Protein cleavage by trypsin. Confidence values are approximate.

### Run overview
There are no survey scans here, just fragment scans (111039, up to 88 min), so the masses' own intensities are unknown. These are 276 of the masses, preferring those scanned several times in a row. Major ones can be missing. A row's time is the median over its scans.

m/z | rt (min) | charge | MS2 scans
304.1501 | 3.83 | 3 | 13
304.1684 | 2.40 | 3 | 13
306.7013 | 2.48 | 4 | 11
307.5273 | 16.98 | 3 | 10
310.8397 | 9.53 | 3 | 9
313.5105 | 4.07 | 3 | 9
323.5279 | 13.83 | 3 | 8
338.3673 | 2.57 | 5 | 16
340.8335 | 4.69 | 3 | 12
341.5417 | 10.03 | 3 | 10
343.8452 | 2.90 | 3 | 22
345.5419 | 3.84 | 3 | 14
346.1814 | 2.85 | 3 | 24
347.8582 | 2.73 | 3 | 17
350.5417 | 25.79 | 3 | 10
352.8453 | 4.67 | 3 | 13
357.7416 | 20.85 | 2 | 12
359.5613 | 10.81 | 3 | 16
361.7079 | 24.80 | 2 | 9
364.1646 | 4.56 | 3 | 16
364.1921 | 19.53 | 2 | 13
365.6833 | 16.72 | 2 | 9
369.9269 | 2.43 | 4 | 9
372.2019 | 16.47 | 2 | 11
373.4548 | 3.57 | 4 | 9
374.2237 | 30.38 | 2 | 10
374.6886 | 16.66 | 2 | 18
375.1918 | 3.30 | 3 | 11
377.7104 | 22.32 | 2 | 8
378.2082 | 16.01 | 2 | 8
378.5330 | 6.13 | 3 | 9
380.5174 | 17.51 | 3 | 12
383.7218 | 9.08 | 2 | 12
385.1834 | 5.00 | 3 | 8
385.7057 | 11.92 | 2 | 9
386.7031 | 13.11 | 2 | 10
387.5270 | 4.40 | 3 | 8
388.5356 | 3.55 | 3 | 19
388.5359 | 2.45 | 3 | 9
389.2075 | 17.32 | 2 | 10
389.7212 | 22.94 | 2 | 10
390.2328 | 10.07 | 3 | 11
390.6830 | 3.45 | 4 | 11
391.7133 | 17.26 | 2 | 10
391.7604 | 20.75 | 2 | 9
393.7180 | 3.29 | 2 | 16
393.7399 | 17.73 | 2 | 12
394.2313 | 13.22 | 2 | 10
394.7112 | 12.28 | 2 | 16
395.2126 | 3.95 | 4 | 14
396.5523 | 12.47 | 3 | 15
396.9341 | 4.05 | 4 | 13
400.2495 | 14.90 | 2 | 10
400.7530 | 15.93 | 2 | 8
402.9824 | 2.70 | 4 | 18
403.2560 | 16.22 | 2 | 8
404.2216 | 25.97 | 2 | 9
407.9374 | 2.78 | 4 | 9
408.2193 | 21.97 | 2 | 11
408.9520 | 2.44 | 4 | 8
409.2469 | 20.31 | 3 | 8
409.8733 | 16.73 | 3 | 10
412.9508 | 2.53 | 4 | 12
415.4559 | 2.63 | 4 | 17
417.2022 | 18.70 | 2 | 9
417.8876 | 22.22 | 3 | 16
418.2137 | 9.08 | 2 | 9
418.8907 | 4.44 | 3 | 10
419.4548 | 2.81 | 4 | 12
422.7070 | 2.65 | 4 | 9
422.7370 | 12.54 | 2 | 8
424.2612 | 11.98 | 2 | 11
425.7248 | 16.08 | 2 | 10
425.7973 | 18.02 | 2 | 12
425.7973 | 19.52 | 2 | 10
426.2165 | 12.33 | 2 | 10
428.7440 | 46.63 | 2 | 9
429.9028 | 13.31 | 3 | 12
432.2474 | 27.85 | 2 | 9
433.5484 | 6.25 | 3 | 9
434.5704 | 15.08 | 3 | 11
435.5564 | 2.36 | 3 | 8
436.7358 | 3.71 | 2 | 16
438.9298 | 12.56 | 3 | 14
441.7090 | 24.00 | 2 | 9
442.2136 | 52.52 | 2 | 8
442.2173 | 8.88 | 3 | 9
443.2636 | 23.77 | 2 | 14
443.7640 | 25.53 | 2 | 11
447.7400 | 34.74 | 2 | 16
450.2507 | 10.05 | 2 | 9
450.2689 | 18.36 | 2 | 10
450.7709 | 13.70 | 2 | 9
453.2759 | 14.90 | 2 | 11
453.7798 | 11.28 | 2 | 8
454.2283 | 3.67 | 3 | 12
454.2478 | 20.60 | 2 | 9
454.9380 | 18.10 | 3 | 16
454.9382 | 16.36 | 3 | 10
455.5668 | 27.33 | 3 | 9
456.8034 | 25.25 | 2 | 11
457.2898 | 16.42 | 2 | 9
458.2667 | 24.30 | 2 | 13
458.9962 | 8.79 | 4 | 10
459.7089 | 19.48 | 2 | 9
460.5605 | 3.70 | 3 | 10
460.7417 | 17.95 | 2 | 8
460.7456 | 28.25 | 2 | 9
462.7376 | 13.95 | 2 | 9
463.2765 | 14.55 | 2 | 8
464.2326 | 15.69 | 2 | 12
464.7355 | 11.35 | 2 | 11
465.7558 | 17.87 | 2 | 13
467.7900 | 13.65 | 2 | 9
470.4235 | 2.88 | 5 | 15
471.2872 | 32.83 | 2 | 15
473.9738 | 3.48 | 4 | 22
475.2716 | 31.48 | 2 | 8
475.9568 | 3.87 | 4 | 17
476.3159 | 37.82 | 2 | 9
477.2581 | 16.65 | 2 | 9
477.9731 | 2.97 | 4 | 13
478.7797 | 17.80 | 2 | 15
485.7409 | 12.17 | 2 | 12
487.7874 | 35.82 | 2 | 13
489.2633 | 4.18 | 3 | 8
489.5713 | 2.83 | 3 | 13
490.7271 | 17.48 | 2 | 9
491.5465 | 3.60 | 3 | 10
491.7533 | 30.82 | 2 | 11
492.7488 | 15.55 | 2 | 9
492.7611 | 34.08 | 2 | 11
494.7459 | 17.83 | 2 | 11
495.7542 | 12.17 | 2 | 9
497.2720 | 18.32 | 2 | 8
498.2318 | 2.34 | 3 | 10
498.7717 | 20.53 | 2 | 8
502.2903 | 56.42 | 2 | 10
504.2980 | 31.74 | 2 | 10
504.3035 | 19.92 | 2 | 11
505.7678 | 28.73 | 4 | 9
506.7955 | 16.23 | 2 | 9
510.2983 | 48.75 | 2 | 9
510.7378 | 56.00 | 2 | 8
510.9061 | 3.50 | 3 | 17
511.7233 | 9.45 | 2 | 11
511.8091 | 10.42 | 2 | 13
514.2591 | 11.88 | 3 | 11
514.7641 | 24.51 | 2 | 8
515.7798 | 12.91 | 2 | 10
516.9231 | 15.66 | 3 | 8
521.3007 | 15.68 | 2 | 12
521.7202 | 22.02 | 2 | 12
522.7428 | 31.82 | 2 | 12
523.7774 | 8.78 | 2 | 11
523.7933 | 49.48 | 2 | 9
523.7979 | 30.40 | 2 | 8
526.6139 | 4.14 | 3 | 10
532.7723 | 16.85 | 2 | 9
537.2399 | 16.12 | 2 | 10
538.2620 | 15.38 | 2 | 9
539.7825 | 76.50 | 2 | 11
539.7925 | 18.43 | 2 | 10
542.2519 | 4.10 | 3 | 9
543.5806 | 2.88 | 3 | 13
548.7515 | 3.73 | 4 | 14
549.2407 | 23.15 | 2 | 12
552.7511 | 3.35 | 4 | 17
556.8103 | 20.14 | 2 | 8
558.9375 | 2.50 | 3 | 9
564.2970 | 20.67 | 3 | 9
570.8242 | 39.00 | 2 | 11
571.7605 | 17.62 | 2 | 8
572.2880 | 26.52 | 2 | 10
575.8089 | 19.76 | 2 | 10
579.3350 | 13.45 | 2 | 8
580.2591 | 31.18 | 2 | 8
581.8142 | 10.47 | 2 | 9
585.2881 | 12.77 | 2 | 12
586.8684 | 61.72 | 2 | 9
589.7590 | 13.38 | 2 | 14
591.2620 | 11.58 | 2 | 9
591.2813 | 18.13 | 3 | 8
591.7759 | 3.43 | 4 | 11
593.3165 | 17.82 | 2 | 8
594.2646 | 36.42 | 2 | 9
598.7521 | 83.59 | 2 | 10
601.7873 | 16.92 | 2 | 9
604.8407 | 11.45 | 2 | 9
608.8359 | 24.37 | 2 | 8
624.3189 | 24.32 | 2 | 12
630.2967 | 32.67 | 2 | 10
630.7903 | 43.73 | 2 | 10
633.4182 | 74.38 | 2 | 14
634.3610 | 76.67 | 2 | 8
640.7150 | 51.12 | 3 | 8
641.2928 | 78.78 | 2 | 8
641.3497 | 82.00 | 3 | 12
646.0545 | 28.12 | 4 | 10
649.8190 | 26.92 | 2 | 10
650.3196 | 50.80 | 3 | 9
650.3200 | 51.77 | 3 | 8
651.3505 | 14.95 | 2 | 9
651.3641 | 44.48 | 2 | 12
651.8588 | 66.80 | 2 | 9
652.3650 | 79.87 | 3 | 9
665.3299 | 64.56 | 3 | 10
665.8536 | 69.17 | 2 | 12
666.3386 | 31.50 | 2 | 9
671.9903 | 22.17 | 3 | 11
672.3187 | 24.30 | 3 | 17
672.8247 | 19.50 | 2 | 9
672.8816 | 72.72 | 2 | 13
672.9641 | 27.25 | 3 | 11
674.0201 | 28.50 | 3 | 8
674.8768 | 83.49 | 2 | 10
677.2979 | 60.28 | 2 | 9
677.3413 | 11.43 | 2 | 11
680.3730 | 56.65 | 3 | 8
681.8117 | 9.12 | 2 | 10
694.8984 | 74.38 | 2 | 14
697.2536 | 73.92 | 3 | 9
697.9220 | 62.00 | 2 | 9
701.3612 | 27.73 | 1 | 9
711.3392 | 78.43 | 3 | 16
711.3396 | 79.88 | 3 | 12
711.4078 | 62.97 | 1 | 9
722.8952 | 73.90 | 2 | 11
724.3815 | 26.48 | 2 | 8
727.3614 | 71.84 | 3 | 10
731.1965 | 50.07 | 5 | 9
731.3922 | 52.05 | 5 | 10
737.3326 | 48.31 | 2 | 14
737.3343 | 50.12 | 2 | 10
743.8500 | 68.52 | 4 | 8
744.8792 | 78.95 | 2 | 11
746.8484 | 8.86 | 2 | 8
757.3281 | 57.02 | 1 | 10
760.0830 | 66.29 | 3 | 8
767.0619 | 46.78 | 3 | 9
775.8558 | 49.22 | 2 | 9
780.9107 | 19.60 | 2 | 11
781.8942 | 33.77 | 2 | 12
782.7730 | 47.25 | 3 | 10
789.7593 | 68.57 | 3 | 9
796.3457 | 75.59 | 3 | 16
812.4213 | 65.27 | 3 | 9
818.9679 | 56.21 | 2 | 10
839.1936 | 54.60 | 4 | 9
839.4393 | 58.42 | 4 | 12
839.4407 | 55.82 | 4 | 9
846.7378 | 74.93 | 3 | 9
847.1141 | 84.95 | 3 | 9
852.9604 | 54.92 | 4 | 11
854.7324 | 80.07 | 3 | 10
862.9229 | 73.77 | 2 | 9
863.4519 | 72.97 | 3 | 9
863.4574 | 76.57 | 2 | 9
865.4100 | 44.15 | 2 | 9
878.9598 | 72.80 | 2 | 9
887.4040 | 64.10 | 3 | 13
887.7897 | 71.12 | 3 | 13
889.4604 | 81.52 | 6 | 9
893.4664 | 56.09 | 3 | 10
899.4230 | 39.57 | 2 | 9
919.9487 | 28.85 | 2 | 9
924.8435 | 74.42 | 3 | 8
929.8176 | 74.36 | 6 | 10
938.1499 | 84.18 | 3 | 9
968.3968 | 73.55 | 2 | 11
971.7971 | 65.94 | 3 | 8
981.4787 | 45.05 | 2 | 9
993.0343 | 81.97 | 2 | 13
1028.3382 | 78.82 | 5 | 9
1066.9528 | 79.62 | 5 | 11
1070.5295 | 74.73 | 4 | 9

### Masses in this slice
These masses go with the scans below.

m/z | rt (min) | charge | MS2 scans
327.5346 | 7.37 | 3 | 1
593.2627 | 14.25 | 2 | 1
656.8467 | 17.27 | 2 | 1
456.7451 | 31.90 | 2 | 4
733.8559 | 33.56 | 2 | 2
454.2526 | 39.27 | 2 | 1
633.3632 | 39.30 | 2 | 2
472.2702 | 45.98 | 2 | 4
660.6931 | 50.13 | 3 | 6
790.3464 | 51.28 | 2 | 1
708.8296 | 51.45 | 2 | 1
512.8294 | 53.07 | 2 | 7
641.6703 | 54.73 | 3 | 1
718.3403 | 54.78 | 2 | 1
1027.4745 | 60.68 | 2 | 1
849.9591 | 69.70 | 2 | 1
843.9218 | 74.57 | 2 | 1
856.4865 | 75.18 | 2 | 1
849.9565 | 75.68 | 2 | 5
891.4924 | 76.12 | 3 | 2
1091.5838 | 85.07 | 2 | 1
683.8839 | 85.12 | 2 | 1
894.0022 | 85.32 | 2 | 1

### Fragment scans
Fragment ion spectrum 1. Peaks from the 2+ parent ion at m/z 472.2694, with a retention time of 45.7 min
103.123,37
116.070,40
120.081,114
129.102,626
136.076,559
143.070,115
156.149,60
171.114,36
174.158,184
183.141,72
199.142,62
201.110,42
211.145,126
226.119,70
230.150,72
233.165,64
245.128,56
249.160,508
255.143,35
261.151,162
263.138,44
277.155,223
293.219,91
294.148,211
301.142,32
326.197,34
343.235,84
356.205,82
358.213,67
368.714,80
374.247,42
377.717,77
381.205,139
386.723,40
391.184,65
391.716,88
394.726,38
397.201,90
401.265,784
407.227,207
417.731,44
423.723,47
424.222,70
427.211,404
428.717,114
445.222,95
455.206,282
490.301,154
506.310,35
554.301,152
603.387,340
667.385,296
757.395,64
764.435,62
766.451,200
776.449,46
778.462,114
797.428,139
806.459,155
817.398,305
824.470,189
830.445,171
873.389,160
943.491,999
Assigned peaks:
120.081: imm(F)
129.102: y1-H2O
136.076: imm(Y)
230.150: y2-CH4SO
249.160: a2
277.155: b2
294.148: y2
343.235: y3-CH4SO
374.247: int LFL
424.222: int YLF
490.301: y4-CH4SO
554.301: y4
603.387: y5-CH4SO
667.385: y5
766.451: y6-CH4SO
797.428: b6
830.445: y6
Interpretation: IYLFLM(+15.99)K (0.99)

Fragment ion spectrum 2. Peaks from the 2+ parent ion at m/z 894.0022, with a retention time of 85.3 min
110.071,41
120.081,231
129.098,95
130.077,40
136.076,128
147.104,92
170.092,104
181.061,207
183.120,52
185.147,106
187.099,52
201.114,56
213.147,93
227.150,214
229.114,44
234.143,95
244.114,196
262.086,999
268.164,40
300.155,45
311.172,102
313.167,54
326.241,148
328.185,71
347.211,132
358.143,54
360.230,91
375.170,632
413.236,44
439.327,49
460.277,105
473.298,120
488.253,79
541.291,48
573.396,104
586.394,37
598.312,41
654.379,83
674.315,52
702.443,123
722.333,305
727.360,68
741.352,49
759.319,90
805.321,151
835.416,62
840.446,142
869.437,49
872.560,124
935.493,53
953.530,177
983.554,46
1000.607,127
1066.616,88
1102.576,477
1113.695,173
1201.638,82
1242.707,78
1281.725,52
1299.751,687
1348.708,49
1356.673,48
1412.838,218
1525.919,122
Assigned peaks:
234.143: y2
262.086: b2
300.155: int IGE
311.172: b3-CH4SO
358.143: b3-NH3
375.170: b3
413.236: int LIGE
488.253: b4
573.396: y5
674.315: b6
702.443: y6
872.560: y8
1000.607: y9
1113.695: y10
1281.725: y12-H2O
1299.751: y12
1412.838: y13
1525.919: y14
Interpretation: NM(+15.99)LIGELQAVELLLSK (0.99)

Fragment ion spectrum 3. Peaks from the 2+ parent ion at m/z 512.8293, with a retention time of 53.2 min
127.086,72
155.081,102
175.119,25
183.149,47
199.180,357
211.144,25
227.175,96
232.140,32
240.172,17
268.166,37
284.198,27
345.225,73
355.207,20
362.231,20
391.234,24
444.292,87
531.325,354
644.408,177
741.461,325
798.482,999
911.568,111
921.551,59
Assigned peaks:
127.086: int GP-CO
155.081: int GP
175.119: y1
183.149: int PL-CO
199.180: a2
211.144: int PL
227.175: b2
232.140: y2
268.166: int LGP
284.198: b3
345.225: y3
362.231: y7-H2O^2+
391.234: y8-NH3^2+
444.292: y4
531.325: y5
644.408: y6
741.461: y7
798.482: y8
911.568: y9
Interpretation: LLGPLSVIGR (0.99)

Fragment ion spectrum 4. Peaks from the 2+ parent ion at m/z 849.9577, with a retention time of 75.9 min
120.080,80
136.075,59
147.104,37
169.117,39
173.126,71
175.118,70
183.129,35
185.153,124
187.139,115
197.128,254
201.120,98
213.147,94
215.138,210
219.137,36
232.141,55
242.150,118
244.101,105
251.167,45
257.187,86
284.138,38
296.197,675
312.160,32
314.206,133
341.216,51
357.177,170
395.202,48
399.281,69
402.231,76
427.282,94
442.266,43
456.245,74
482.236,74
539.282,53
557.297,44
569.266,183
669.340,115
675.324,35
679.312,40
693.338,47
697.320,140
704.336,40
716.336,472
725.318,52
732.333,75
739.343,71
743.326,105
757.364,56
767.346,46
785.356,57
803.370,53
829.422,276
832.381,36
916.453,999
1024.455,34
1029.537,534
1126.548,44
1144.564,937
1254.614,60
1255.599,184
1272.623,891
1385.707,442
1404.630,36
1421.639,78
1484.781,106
Assigned peaks:
120.080: imm(F)
136.075: imm(Y)
175.118: y1
197.128: b2-H2O
215.138: b2
232.141: y2
242.150: int LQ
296.197: b3-H2O
314.206: b3
341.216: int VLQ
357.177: int LQD
395.202: y3
442.266: int TVLQ
456.245: int VLQD
482.236: y4
569.266: y5
716.336: y6
829.422: y7
916.453: y8
1029.537: y9
1126.548: y10-H2O
1144.564: y10
1254.614: y11-H2O
1255.599: y11-NH3
1272.623: y11
1385.707: y12
1484.781: y13
Interpretation: LTVLQDISIFSSYGR (0.99)

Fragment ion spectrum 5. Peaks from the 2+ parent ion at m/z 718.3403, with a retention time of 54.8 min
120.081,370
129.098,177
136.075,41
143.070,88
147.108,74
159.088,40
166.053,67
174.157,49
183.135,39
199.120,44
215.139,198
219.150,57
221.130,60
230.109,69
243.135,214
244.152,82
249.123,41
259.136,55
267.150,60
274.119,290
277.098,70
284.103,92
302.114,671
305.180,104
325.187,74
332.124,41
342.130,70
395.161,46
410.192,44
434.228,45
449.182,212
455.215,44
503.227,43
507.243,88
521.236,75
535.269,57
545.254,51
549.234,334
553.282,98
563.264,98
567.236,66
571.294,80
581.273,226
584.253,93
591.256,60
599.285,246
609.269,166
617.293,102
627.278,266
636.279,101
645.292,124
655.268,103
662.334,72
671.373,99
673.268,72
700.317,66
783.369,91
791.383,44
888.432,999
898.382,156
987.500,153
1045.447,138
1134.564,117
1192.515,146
Assigned peaks:
120.081: imm(F)
274.119: a2
284.103: b2-H2O
302.114: b2
305.180: y3
342.130: int PED
434.228: y4
449.182: b3
455.215: int PEDL
584.253: int PEDLE
645.292: b5
662.334: y6
791.383: y7
888.432: y8
987.500: y9
1134.564: y10
Interpretation: DWFVPEDLESAK (0.99)
Apparently also in the isolation window: IEFFDFESDTGK [z=2] - b2 243.135, y5 507.243, y6 636.279, y8 898.382, y9 1045.447, y10 1192.515

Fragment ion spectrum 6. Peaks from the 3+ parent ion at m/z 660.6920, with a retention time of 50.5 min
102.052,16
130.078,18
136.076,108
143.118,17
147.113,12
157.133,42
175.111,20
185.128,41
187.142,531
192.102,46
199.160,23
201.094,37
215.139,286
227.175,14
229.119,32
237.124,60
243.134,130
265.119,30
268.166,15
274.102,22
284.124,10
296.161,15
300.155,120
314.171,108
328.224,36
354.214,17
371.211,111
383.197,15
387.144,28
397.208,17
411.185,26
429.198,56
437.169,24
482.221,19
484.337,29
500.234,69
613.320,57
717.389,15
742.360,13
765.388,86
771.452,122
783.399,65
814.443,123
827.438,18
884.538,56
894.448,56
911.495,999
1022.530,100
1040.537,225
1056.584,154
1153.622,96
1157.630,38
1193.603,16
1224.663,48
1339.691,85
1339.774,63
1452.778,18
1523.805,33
Assigned peaks:
147.113: y1
157.133: int AI-CO
185.128: int AI
187.142: a2
215.139: b2
227.175: int LL
229.119: int ID
243.134: int LE
296.161: int PPT
300.155: int AID
314.171: int LEA
328.224: b3
429.198: int EAID
717.389: y6
814.443: y7
911.495: y8
1022.530: y9-H2O
1040.537: y9
1153.622: y10
1224.663: y11
1339.691: y12
1452.778: y13
1523.805: y14
Interpretation: TLLEAIDAIEPPTRPTDK (0.99)

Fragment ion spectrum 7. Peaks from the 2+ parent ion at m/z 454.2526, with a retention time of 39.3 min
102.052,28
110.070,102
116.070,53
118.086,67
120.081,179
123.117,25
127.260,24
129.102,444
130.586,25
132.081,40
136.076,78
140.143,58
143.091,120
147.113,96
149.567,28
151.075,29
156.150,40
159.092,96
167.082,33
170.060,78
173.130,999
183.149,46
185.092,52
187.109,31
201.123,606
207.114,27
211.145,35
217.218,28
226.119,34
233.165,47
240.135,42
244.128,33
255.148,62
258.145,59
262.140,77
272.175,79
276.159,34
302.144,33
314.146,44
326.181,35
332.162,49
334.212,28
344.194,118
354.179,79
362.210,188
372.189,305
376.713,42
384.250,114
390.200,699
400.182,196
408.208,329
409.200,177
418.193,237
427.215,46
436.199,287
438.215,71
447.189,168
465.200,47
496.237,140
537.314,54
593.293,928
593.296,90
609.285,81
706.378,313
Assigned peaks:
120.081: imm(F)
129.102: y1-H2O
147.113: y1
167.082: int PS-H2O
173.130: a2
183.149: int LP-CO
185.092: int PS
201.123: b2
211.145: int LP
244.128: y2-H2O
262.140: y2
332.162: int PSF
447.189: int PSFD
496.237: y4
593.293: y5
706.378: y6
Interpretation: SLLPSFDK picked at isotope +1 (0.99)

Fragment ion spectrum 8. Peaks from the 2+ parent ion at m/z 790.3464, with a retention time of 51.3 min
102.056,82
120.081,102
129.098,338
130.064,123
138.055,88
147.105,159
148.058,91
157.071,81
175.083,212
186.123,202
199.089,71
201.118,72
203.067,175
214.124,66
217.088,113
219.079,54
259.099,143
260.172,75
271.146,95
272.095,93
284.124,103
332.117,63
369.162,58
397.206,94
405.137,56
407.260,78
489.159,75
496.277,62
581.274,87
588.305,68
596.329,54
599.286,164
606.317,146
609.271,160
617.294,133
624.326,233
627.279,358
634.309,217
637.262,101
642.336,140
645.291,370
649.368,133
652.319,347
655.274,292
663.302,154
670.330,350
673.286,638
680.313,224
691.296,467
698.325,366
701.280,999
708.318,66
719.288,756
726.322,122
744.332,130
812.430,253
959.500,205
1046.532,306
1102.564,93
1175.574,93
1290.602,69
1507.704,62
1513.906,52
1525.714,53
Assigned peaks:
102.056: imm(E)
120.081: imm(F)
203.067: b2
649.368: y5
680.313: y11-H2O^2+
812.430: y6
959.500: y7
1046.532: y8
1175.574: y9
1290.602: y10
Interpretation: DSSDESFYNQFLK (0.90)

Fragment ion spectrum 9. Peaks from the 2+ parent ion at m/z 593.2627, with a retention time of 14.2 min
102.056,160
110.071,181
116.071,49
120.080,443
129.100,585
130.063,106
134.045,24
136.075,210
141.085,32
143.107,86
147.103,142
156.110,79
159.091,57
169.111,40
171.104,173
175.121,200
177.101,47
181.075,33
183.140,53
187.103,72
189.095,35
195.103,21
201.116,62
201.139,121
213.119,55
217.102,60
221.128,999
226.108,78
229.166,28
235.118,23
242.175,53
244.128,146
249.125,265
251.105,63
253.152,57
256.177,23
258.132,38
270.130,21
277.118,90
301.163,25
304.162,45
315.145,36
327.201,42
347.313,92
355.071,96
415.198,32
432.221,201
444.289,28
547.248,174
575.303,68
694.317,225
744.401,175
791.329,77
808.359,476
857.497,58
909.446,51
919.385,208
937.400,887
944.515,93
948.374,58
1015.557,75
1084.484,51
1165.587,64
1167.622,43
Assigned peaks:
102.056: imm(E)
120.080: imm(F)
175.121: y1
221.128: a2
249.125: b2
277.118: int FE
304.162: y2
415.198: y3-NH3
432.221: y3
547.248: y4
694.317: y5
791.329: y6-NH3
808.359: y6
919.385: y7-H2O
937.400: y7
Interpretation: TFENFDQER (0.99)

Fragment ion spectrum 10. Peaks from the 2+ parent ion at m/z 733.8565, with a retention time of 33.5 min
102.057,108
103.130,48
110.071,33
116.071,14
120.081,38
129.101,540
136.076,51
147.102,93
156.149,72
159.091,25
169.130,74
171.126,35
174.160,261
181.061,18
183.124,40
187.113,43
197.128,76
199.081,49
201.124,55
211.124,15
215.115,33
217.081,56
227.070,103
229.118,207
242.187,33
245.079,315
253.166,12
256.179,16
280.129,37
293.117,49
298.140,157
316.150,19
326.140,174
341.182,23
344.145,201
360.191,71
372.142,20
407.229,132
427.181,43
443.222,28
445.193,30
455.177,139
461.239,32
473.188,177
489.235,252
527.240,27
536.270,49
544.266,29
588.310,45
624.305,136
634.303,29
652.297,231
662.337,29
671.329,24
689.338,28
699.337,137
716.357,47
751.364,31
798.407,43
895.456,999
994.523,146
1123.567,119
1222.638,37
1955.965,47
Assigned peaks:
102.057: a1
129.101: y1-H2O
136.076: imm(Y)
197.128: int VP
201.124: int VE-CO
217.081: a2
227.070: b2-H2O
229.118: int VE
245.079: b2
316.150: a3
344.145: b3
360.191: int PVY
407.229: y3
445.193: a4
455.177: b4-H2O
473.188: b4
489.235: int PVYE
536.270: y4
652.297: int PVYEY
699.337: y5
798.407: y6
895.456: y7
994.523: y8
1123.567: y9
1222.638: y10
Interpretation: EDVEVPVYEYPK (0.99)

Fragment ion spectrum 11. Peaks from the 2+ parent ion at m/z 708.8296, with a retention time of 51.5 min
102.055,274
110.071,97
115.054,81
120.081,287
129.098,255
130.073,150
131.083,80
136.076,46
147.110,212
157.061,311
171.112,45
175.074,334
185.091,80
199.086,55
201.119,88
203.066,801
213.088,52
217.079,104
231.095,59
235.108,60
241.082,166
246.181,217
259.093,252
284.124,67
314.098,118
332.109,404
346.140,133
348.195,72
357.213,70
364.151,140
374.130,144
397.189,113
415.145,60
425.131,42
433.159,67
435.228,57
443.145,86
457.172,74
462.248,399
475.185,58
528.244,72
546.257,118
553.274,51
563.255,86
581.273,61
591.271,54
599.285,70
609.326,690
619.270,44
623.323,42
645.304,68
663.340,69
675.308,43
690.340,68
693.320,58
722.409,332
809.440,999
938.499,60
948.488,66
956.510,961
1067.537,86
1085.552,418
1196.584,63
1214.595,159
Assigned peaks:
102.055: imm(E)
120.081: imm(F)
175.074: a2
203.066: b2
231.095: int EE-CO
235.108: int FS
241.082: int EE-H2O
246.181: y2
259.093: int EE
314.098: b3-H2O
332.109: b3
346.140: int EFS-H2O
348.195: int FSI
357.213: y3-H2O
364.151: int EFS
443.145: b4-H2O
599.285: y10-NH3^2+
609.326: y5
722.409: y6
809.440: y7
938.499: y8-H2O
956.510: y8
1067.537: y9-H2O
1085.552: y9
1196.584: y10-H2O
1214.595: y10
Interpretation: SDEEFSIFSEVK (0.99)

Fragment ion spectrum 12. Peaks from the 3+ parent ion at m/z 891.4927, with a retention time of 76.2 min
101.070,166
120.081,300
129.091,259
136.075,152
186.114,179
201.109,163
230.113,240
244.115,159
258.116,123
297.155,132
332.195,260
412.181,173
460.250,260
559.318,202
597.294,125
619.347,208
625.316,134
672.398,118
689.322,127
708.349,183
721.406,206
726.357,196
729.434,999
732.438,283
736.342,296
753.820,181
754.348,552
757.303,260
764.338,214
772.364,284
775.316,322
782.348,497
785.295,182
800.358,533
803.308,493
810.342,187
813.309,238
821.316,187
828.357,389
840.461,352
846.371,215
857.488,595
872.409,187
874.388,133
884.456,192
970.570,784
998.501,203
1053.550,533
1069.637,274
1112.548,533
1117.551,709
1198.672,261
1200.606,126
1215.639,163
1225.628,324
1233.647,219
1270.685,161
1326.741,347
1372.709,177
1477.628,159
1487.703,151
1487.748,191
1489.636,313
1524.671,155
Assigned peaks:
101.070: imm(Q)
136.075: imm(Y)
230.113: int TGA
332.195: y4
460.250: y5
559.318: y6
619.347: b5
672.398: y7
729.434: y8
732.438: b6
840.461: y9-NH3
857.488: y9
970.570: y10
1069.637: y11
1198.672: y12
1215.639: b13-H2O
1233.647: b13
1270.685: y27-NH3^2+
1326.741: y14
Interpretation: DKYVLITGAGAGSIGAEVLQGLVQGGAK (0.90)

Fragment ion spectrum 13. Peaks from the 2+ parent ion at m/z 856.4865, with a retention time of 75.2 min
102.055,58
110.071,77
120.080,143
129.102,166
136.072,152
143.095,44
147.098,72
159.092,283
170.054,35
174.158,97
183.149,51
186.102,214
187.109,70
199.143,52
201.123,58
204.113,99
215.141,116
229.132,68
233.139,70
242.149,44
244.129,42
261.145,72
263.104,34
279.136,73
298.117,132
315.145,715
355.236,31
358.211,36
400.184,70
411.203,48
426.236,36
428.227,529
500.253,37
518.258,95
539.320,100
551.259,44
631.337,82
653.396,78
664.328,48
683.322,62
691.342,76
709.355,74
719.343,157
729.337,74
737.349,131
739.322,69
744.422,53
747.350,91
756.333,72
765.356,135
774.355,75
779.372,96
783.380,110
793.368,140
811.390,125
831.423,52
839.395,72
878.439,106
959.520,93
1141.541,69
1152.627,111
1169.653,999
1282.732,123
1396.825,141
Assigned peaks:
102.055: imm(E)
129.102: y1-H2O
159.092: imm(W)
201.123: int LS
242.149: int QL
244.129: y2-NH3
298.117: b2-NH3
315.145: b2
355.236: int QLI
411.203: b3-NH3
426.236: int PLSQ
428.227: b3
500.253: y4-H2O
518.258: y4
539.320: int PLSQL
631.337: y5
744.422: y6
959.520: y8
1152.627: y10-NH3
1169.653: y10
1282.732: y11
Interpretation: WQLIPLSQLIEQNK picked at isotope +2 (0.99)

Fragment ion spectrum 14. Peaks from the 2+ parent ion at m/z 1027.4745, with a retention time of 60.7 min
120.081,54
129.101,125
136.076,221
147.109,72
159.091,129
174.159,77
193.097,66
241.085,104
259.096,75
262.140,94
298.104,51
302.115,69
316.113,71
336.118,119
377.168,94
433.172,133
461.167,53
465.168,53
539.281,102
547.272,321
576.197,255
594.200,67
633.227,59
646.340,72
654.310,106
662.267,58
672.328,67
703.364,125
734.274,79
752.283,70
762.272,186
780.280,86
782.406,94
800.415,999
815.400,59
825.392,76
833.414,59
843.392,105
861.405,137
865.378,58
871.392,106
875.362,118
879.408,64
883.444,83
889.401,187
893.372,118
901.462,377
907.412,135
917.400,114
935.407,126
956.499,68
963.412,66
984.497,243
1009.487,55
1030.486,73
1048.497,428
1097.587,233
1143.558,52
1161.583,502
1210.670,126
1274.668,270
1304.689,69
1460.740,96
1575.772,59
Assigned peaks:
129.101: y1-H2O
136.076: imm(Y)
159.091: imm(W)
241.085: b2-H2O
259.096: b2
262.140: y2
298.104: b3-H2O
302.115: int DW
316.113: b3
336.118: int GYD
377.168: y3
461.167: b4-H2O
539.281: int PGVGLD
547.272: y5
576.197: b5-H2O
594.200: b5
646.340: y6
703.364: y7
752.283: a6
762.272: b6-H2O
780.280: b6
782.406: y8-H2O
800.415: y8
861.405: y15-NH3^2+
865.378: a7
875.362: b7-H2O
883.444: y9-H2O
893.372: b7
901.462: y9
984.497: y10-CH4SO
1030.486: y10-H2O
1048.497: y10
1097.587: y11-CH4SO
1143.558: y11-H2O
1161.583: y11
1210.670: y12-CH4SO
1274.668: y12
1460.740: y13
1575.772: y14
Interpretation: EEGYDWLIM(+15.99)TPGVGLDDK (0.99)

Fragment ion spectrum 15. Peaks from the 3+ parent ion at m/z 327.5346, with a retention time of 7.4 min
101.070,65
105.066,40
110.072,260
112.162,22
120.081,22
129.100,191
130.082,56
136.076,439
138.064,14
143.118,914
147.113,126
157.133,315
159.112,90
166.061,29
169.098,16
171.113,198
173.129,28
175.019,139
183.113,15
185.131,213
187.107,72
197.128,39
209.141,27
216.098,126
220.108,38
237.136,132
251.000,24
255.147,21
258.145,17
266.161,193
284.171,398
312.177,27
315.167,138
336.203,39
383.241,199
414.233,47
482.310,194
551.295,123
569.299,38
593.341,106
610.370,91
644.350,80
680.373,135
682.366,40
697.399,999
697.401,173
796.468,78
Assigned peaks:
101.070: imm(Q)
110.072: imm(H)
143.118: int AV-CO
147.113: y1
157.133: a2
159.112: int VS-CO
169.098: int VS-H2O
171.113: int AV
185.131: b2
187.107: int VS
209.141: int VH-CO
216.098: int SQ
237.136: int VH
258.145: int AVS
266.161: y2-H2O
284.171: y2
315.167: int VSQ
336.203: int VVH
383.241: y3
414.233: int VSQV
482.310: y4
593.341: y5-NH3
610.370: y5
680.373: y6-NH3
697.399: y6
796.468: y7
Interpretation: LAVSQVVHK (0.99)

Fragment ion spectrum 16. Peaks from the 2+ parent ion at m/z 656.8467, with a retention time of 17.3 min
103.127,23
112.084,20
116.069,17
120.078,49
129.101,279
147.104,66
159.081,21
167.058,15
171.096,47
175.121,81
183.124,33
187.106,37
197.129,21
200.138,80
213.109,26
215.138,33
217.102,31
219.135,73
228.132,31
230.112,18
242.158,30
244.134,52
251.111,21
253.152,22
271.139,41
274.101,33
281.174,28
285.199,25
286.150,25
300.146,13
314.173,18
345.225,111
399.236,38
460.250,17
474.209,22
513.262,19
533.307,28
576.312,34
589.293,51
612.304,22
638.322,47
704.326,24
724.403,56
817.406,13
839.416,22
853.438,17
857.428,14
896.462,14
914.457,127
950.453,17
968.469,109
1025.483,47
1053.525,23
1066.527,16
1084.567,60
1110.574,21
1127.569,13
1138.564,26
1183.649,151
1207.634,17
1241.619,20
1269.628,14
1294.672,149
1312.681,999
Assigned peaks:
175.121: y1
215.138: a2
286.150: y5-H2O^2+
345.225: y3
399.236: b3
460.250: y4
589.293: y5
704.326: y6
724.403: b6
817.406: y7
853.438: b7
896.462: y8-H2O
914.457: y8
950.453: b8-H2O
968.469: b8
1025.483: b9
1053.525: y9-NH3
1110.574: a10
1138.564: b10
1183.649: y10
1312.681: precursor
Interpretation: EIRPLDEDGLR (0.99)

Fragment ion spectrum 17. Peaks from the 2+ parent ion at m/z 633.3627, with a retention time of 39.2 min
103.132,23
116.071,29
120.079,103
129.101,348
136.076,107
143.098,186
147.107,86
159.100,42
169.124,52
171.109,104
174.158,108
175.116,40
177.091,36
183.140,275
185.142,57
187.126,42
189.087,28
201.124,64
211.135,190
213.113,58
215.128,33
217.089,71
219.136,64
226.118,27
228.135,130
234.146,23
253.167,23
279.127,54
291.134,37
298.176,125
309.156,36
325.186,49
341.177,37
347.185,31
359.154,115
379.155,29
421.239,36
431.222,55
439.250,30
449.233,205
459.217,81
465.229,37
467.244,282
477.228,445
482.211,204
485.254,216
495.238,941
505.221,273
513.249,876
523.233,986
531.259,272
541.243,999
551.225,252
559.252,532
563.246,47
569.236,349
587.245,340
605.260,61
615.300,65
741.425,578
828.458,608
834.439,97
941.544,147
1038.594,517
Assigned peaks:
228.135: b2
325.186: b3
741.425: y6
828.458: y7
941.544: y8
1038.594: y9
Interpretation: LNPLSPEIINR (0.98)

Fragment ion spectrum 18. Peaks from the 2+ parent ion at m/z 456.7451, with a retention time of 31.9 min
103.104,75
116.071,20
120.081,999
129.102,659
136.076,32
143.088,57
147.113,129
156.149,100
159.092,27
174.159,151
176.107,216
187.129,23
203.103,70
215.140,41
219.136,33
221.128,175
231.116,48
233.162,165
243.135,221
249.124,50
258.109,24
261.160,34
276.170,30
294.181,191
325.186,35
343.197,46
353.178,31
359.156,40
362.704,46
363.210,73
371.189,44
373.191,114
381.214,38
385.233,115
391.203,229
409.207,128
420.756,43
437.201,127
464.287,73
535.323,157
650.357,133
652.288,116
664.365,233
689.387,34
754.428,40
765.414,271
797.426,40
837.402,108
Assigned peaks:
120.081: imm(F)
129.102: y1-H2O
147.113: y1
221.128: a2
249.124: b2
258.109: int EAG
276.170: y2-H2O
294.181: y2
359.156: int TEAG
464.287: y4
535.323: y5
664.365: y6
765.414: y7
Interpretation: FTEAGLFK (0.99)

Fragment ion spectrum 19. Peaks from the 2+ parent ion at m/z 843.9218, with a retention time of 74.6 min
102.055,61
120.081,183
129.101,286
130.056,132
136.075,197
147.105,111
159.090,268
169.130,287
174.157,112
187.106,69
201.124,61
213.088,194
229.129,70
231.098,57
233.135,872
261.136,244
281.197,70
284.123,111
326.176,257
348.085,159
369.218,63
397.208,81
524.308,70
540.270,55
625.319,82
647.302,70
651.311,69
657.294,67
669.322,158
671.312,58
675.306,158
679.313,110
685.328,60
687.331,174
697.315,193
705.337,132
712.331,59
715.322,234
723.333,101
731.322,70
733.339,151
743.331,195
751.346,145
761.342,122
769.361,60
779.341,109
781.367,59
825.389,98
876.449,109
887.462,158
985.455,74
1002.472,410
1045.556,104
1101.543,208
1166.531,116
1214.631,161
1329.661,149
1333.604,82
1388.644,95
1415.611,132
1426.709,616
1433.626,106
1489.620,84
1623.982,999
Assigned peaks:
120.081: imm(F)
129.101: y1-H2O
136.075: imm(Y)
233.135: a2
524.308: y4
540.270: int PDLVD
705.337: y12-NH3^2+
887.462: y7
985.455: y8-NH3
1002.472: y8
1101.543: y9
1214.631: y10
1329.661: y11
1426.709: y12
Interpretation: M(+15.99)LPDLVDTFDTYIK (0.99)

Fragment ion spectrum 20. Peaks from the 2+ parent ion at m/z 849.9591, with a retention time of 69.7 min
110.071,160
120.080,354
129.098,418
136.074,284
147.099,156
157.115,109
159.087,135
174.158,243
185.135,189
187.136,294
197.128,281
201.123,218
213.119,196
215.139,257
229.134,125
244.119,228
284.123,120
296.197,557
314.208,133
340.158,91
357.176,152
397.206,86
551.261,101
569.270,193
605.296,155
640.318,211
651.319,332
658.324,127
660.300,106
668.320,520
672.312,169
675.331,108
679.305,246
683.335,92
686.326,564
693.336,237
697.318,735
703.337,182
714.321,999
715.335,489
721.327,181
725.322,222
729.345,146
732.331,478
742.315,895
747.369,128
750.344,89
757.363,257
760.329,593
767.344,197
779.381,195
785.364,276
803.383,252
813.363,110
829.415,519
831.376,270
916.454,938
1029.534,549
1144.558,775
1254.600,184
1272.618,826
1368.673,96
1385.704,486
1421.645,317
Same precursor as scan 4, but 6 min earlier. Recurring here: that scan's b3, y5, y7, y8, y9, y10, y11 and y12.
Assigned peaks:
120.080: imm(F)
136.074: imm(Y)
197.128: b2-H2O
215.139: b2
296.197: b3-H2O
314.208: b3
357.176: int LQD
551.261: y5-H2O
569.270: y5
829.415: y7
916.454: y8
1029.534: y9
1144.558: y10
1254.600: y11-H2O
1272.618: y11
1368.673: y12-NH3
1385.704: y12
Interpretation: LTVLQDISIFSSYGR (0.99)

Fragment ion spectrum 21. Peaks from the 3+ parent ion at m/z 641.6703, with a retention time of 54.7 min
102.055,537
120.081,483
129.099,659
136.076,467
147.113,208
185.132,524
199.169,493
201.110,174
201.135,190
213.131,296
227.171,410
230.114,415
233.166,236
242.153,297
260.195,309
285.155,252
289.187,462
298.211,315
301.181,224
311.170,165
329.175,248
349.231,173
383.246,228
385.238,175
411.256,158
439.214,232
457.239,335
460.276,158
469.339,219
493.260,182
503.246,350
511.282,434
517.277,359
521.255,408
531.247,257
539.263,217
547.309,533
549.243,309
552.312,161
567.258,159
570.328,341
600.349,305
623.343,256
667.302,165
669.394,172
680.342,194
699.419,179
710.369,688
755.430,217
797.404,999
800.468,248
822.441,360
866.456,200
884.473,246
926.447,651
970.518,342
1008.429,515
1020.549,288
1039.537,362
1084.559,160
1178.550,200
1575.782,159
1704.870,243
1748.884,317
Assigned peaks:
102.055: imm(E)
136.076: imm(Y)
147.113: y1
260.195: y2
298.211: b3
460.276: y4
547.309: y5
710.369: y6
755.430: b7
797.404: y7
866.456: b8-H2O
884.473: b8
926.447: y8
1039.537: y9
Interpretation: LLALSQEELESYSAELK (0.99)

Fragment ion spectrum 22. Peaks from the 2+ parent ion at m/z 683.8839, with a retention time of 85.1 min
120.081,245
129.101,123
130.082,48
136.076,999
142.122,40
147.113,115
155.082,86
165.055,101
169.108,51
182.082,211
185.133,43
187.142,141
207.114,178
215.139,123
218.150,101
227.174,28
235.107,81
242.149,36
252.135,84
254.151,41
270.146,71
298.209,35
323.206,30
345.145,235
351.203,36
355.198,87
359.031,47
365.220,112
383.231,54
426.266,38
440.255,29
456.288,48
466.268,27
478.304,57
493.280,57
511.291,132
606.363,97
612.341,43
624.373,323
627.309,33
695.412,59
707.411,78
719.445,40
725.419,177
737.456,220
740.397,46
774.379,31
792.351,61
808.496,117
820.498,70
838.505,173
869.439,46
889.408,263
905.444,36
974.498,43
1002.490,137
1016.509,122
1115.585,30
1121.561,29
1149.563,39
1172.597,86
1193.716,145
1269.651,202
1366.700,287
Assigned peaks:
136.076: imm(Y)
182.082: y1
187.142: a2
215.139: b2
242.149: int LGA
252.135: int TPA-H2O
270.146: int TPA
345.145: y2
365.220: b4-H2O
383.231: b4
466.268: b5-H2O
511.291: int PATLGA
707.411: b8-H2O
725.419: b8
820.498: b9-H2O
838.505: b9
Interpretation: ITPATLGALIAYY (0.99)

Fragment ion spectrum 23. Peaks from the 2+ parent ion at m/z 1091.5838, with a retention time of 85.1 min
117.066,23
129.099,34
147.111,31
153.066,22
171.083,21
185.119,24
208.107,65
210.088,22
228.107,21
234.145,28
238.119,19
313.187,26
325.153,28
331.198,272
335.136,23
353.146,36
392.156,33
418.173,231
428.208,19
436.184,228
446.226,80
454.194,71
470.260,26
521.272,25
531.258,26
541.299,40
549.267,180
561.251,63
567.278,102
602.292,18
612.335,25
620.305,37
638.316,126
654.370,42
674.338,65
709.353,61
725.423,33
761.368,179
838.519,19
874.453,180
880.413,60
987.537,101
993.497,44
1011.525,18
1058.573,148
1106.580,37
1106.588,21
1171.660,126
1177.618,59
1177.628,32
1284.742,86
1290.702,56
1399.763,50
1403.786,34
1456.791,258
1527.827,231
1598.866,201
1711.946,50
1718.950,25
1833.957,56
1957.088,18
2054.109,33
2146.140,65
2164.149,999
Assigned peaks:
147.111: y1
208.107: b2-H2O
234.145: y2
313.187: y3-H2O
331.198: y3
353.146: b4-NH3
446.226: y4
454.194: b5-NH3
561.251: y5
567.278: b6-NH3
638.316: b7-NH3
674.338: y6
709.353: b8-NH3
761.368: y7
874.453: y8
880.413: b10-H2O
987.537: y9
993.497: b11-H2O
1058.573: y10
1106.588: b12-H2O
1171.660: y11
1177.618: b13-H2O
1284.742: y12
1290.702: b14-H2O
1399.763: y13
1403.786: b15-H2O
1456.791: y14
1527.827: y15
1598.866: y16
1711.946: y17
1833.957: b19-H2O
2054.109: y21
Interpretation: QPGSTLAAGDILAILSLDDPSK (0.99)

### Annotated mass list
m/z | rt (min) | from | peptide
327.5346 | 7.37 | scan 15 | LAVSQVVHK
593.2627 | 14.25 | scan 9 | TFENFDQER
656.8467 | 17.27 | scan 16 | EIRPLDEDGLR
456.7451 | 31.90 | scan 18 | FTEAGLFK
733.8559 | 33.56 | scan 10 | EDVEVPVYEYPK
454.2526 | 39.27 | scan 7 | SLLPSFDK picked at isotope +1
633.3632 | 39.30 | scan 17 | LNPLSPEIINR
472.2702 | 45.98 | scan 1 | IYLFLM(+15.99)K
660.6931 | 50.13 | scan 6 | TLLEAIDAIEPPTRPTDK
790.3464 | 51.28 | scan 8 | DSSDESFYNQFLK
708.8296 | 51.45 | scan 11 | SDEEFSIFSEVK
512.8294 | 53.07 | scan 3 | LLGPLSVIGR
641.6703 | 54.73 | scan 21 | LLALSQEELESYSAELK
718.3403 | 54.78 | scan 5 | DWFVPEDLESAK
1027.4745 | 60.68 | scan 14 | EEGYDWLIM(+15.99)TPGVGLDDK
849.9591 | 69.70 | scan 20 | LTVLQDISIFSSYGR
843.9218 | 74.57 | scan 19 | M(+15.99)LPDLVDTFDTYIK
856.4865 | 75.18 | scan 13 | WQLIPLSQLIEQNK picked at isotope +2
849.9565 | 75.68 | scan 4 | LTVLQDISIFSSYGR
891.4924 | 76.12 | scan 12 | DKYVLITGAGAGSIGAEVLQGLVQGGAK
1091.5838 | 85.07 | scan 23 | QPGSTLAAGDILAILSLDDPSK
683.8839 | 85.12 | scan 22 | ITPATLGALIAYY
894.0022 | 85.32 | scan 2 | NM(+15.99)LIGELQAVELLLSK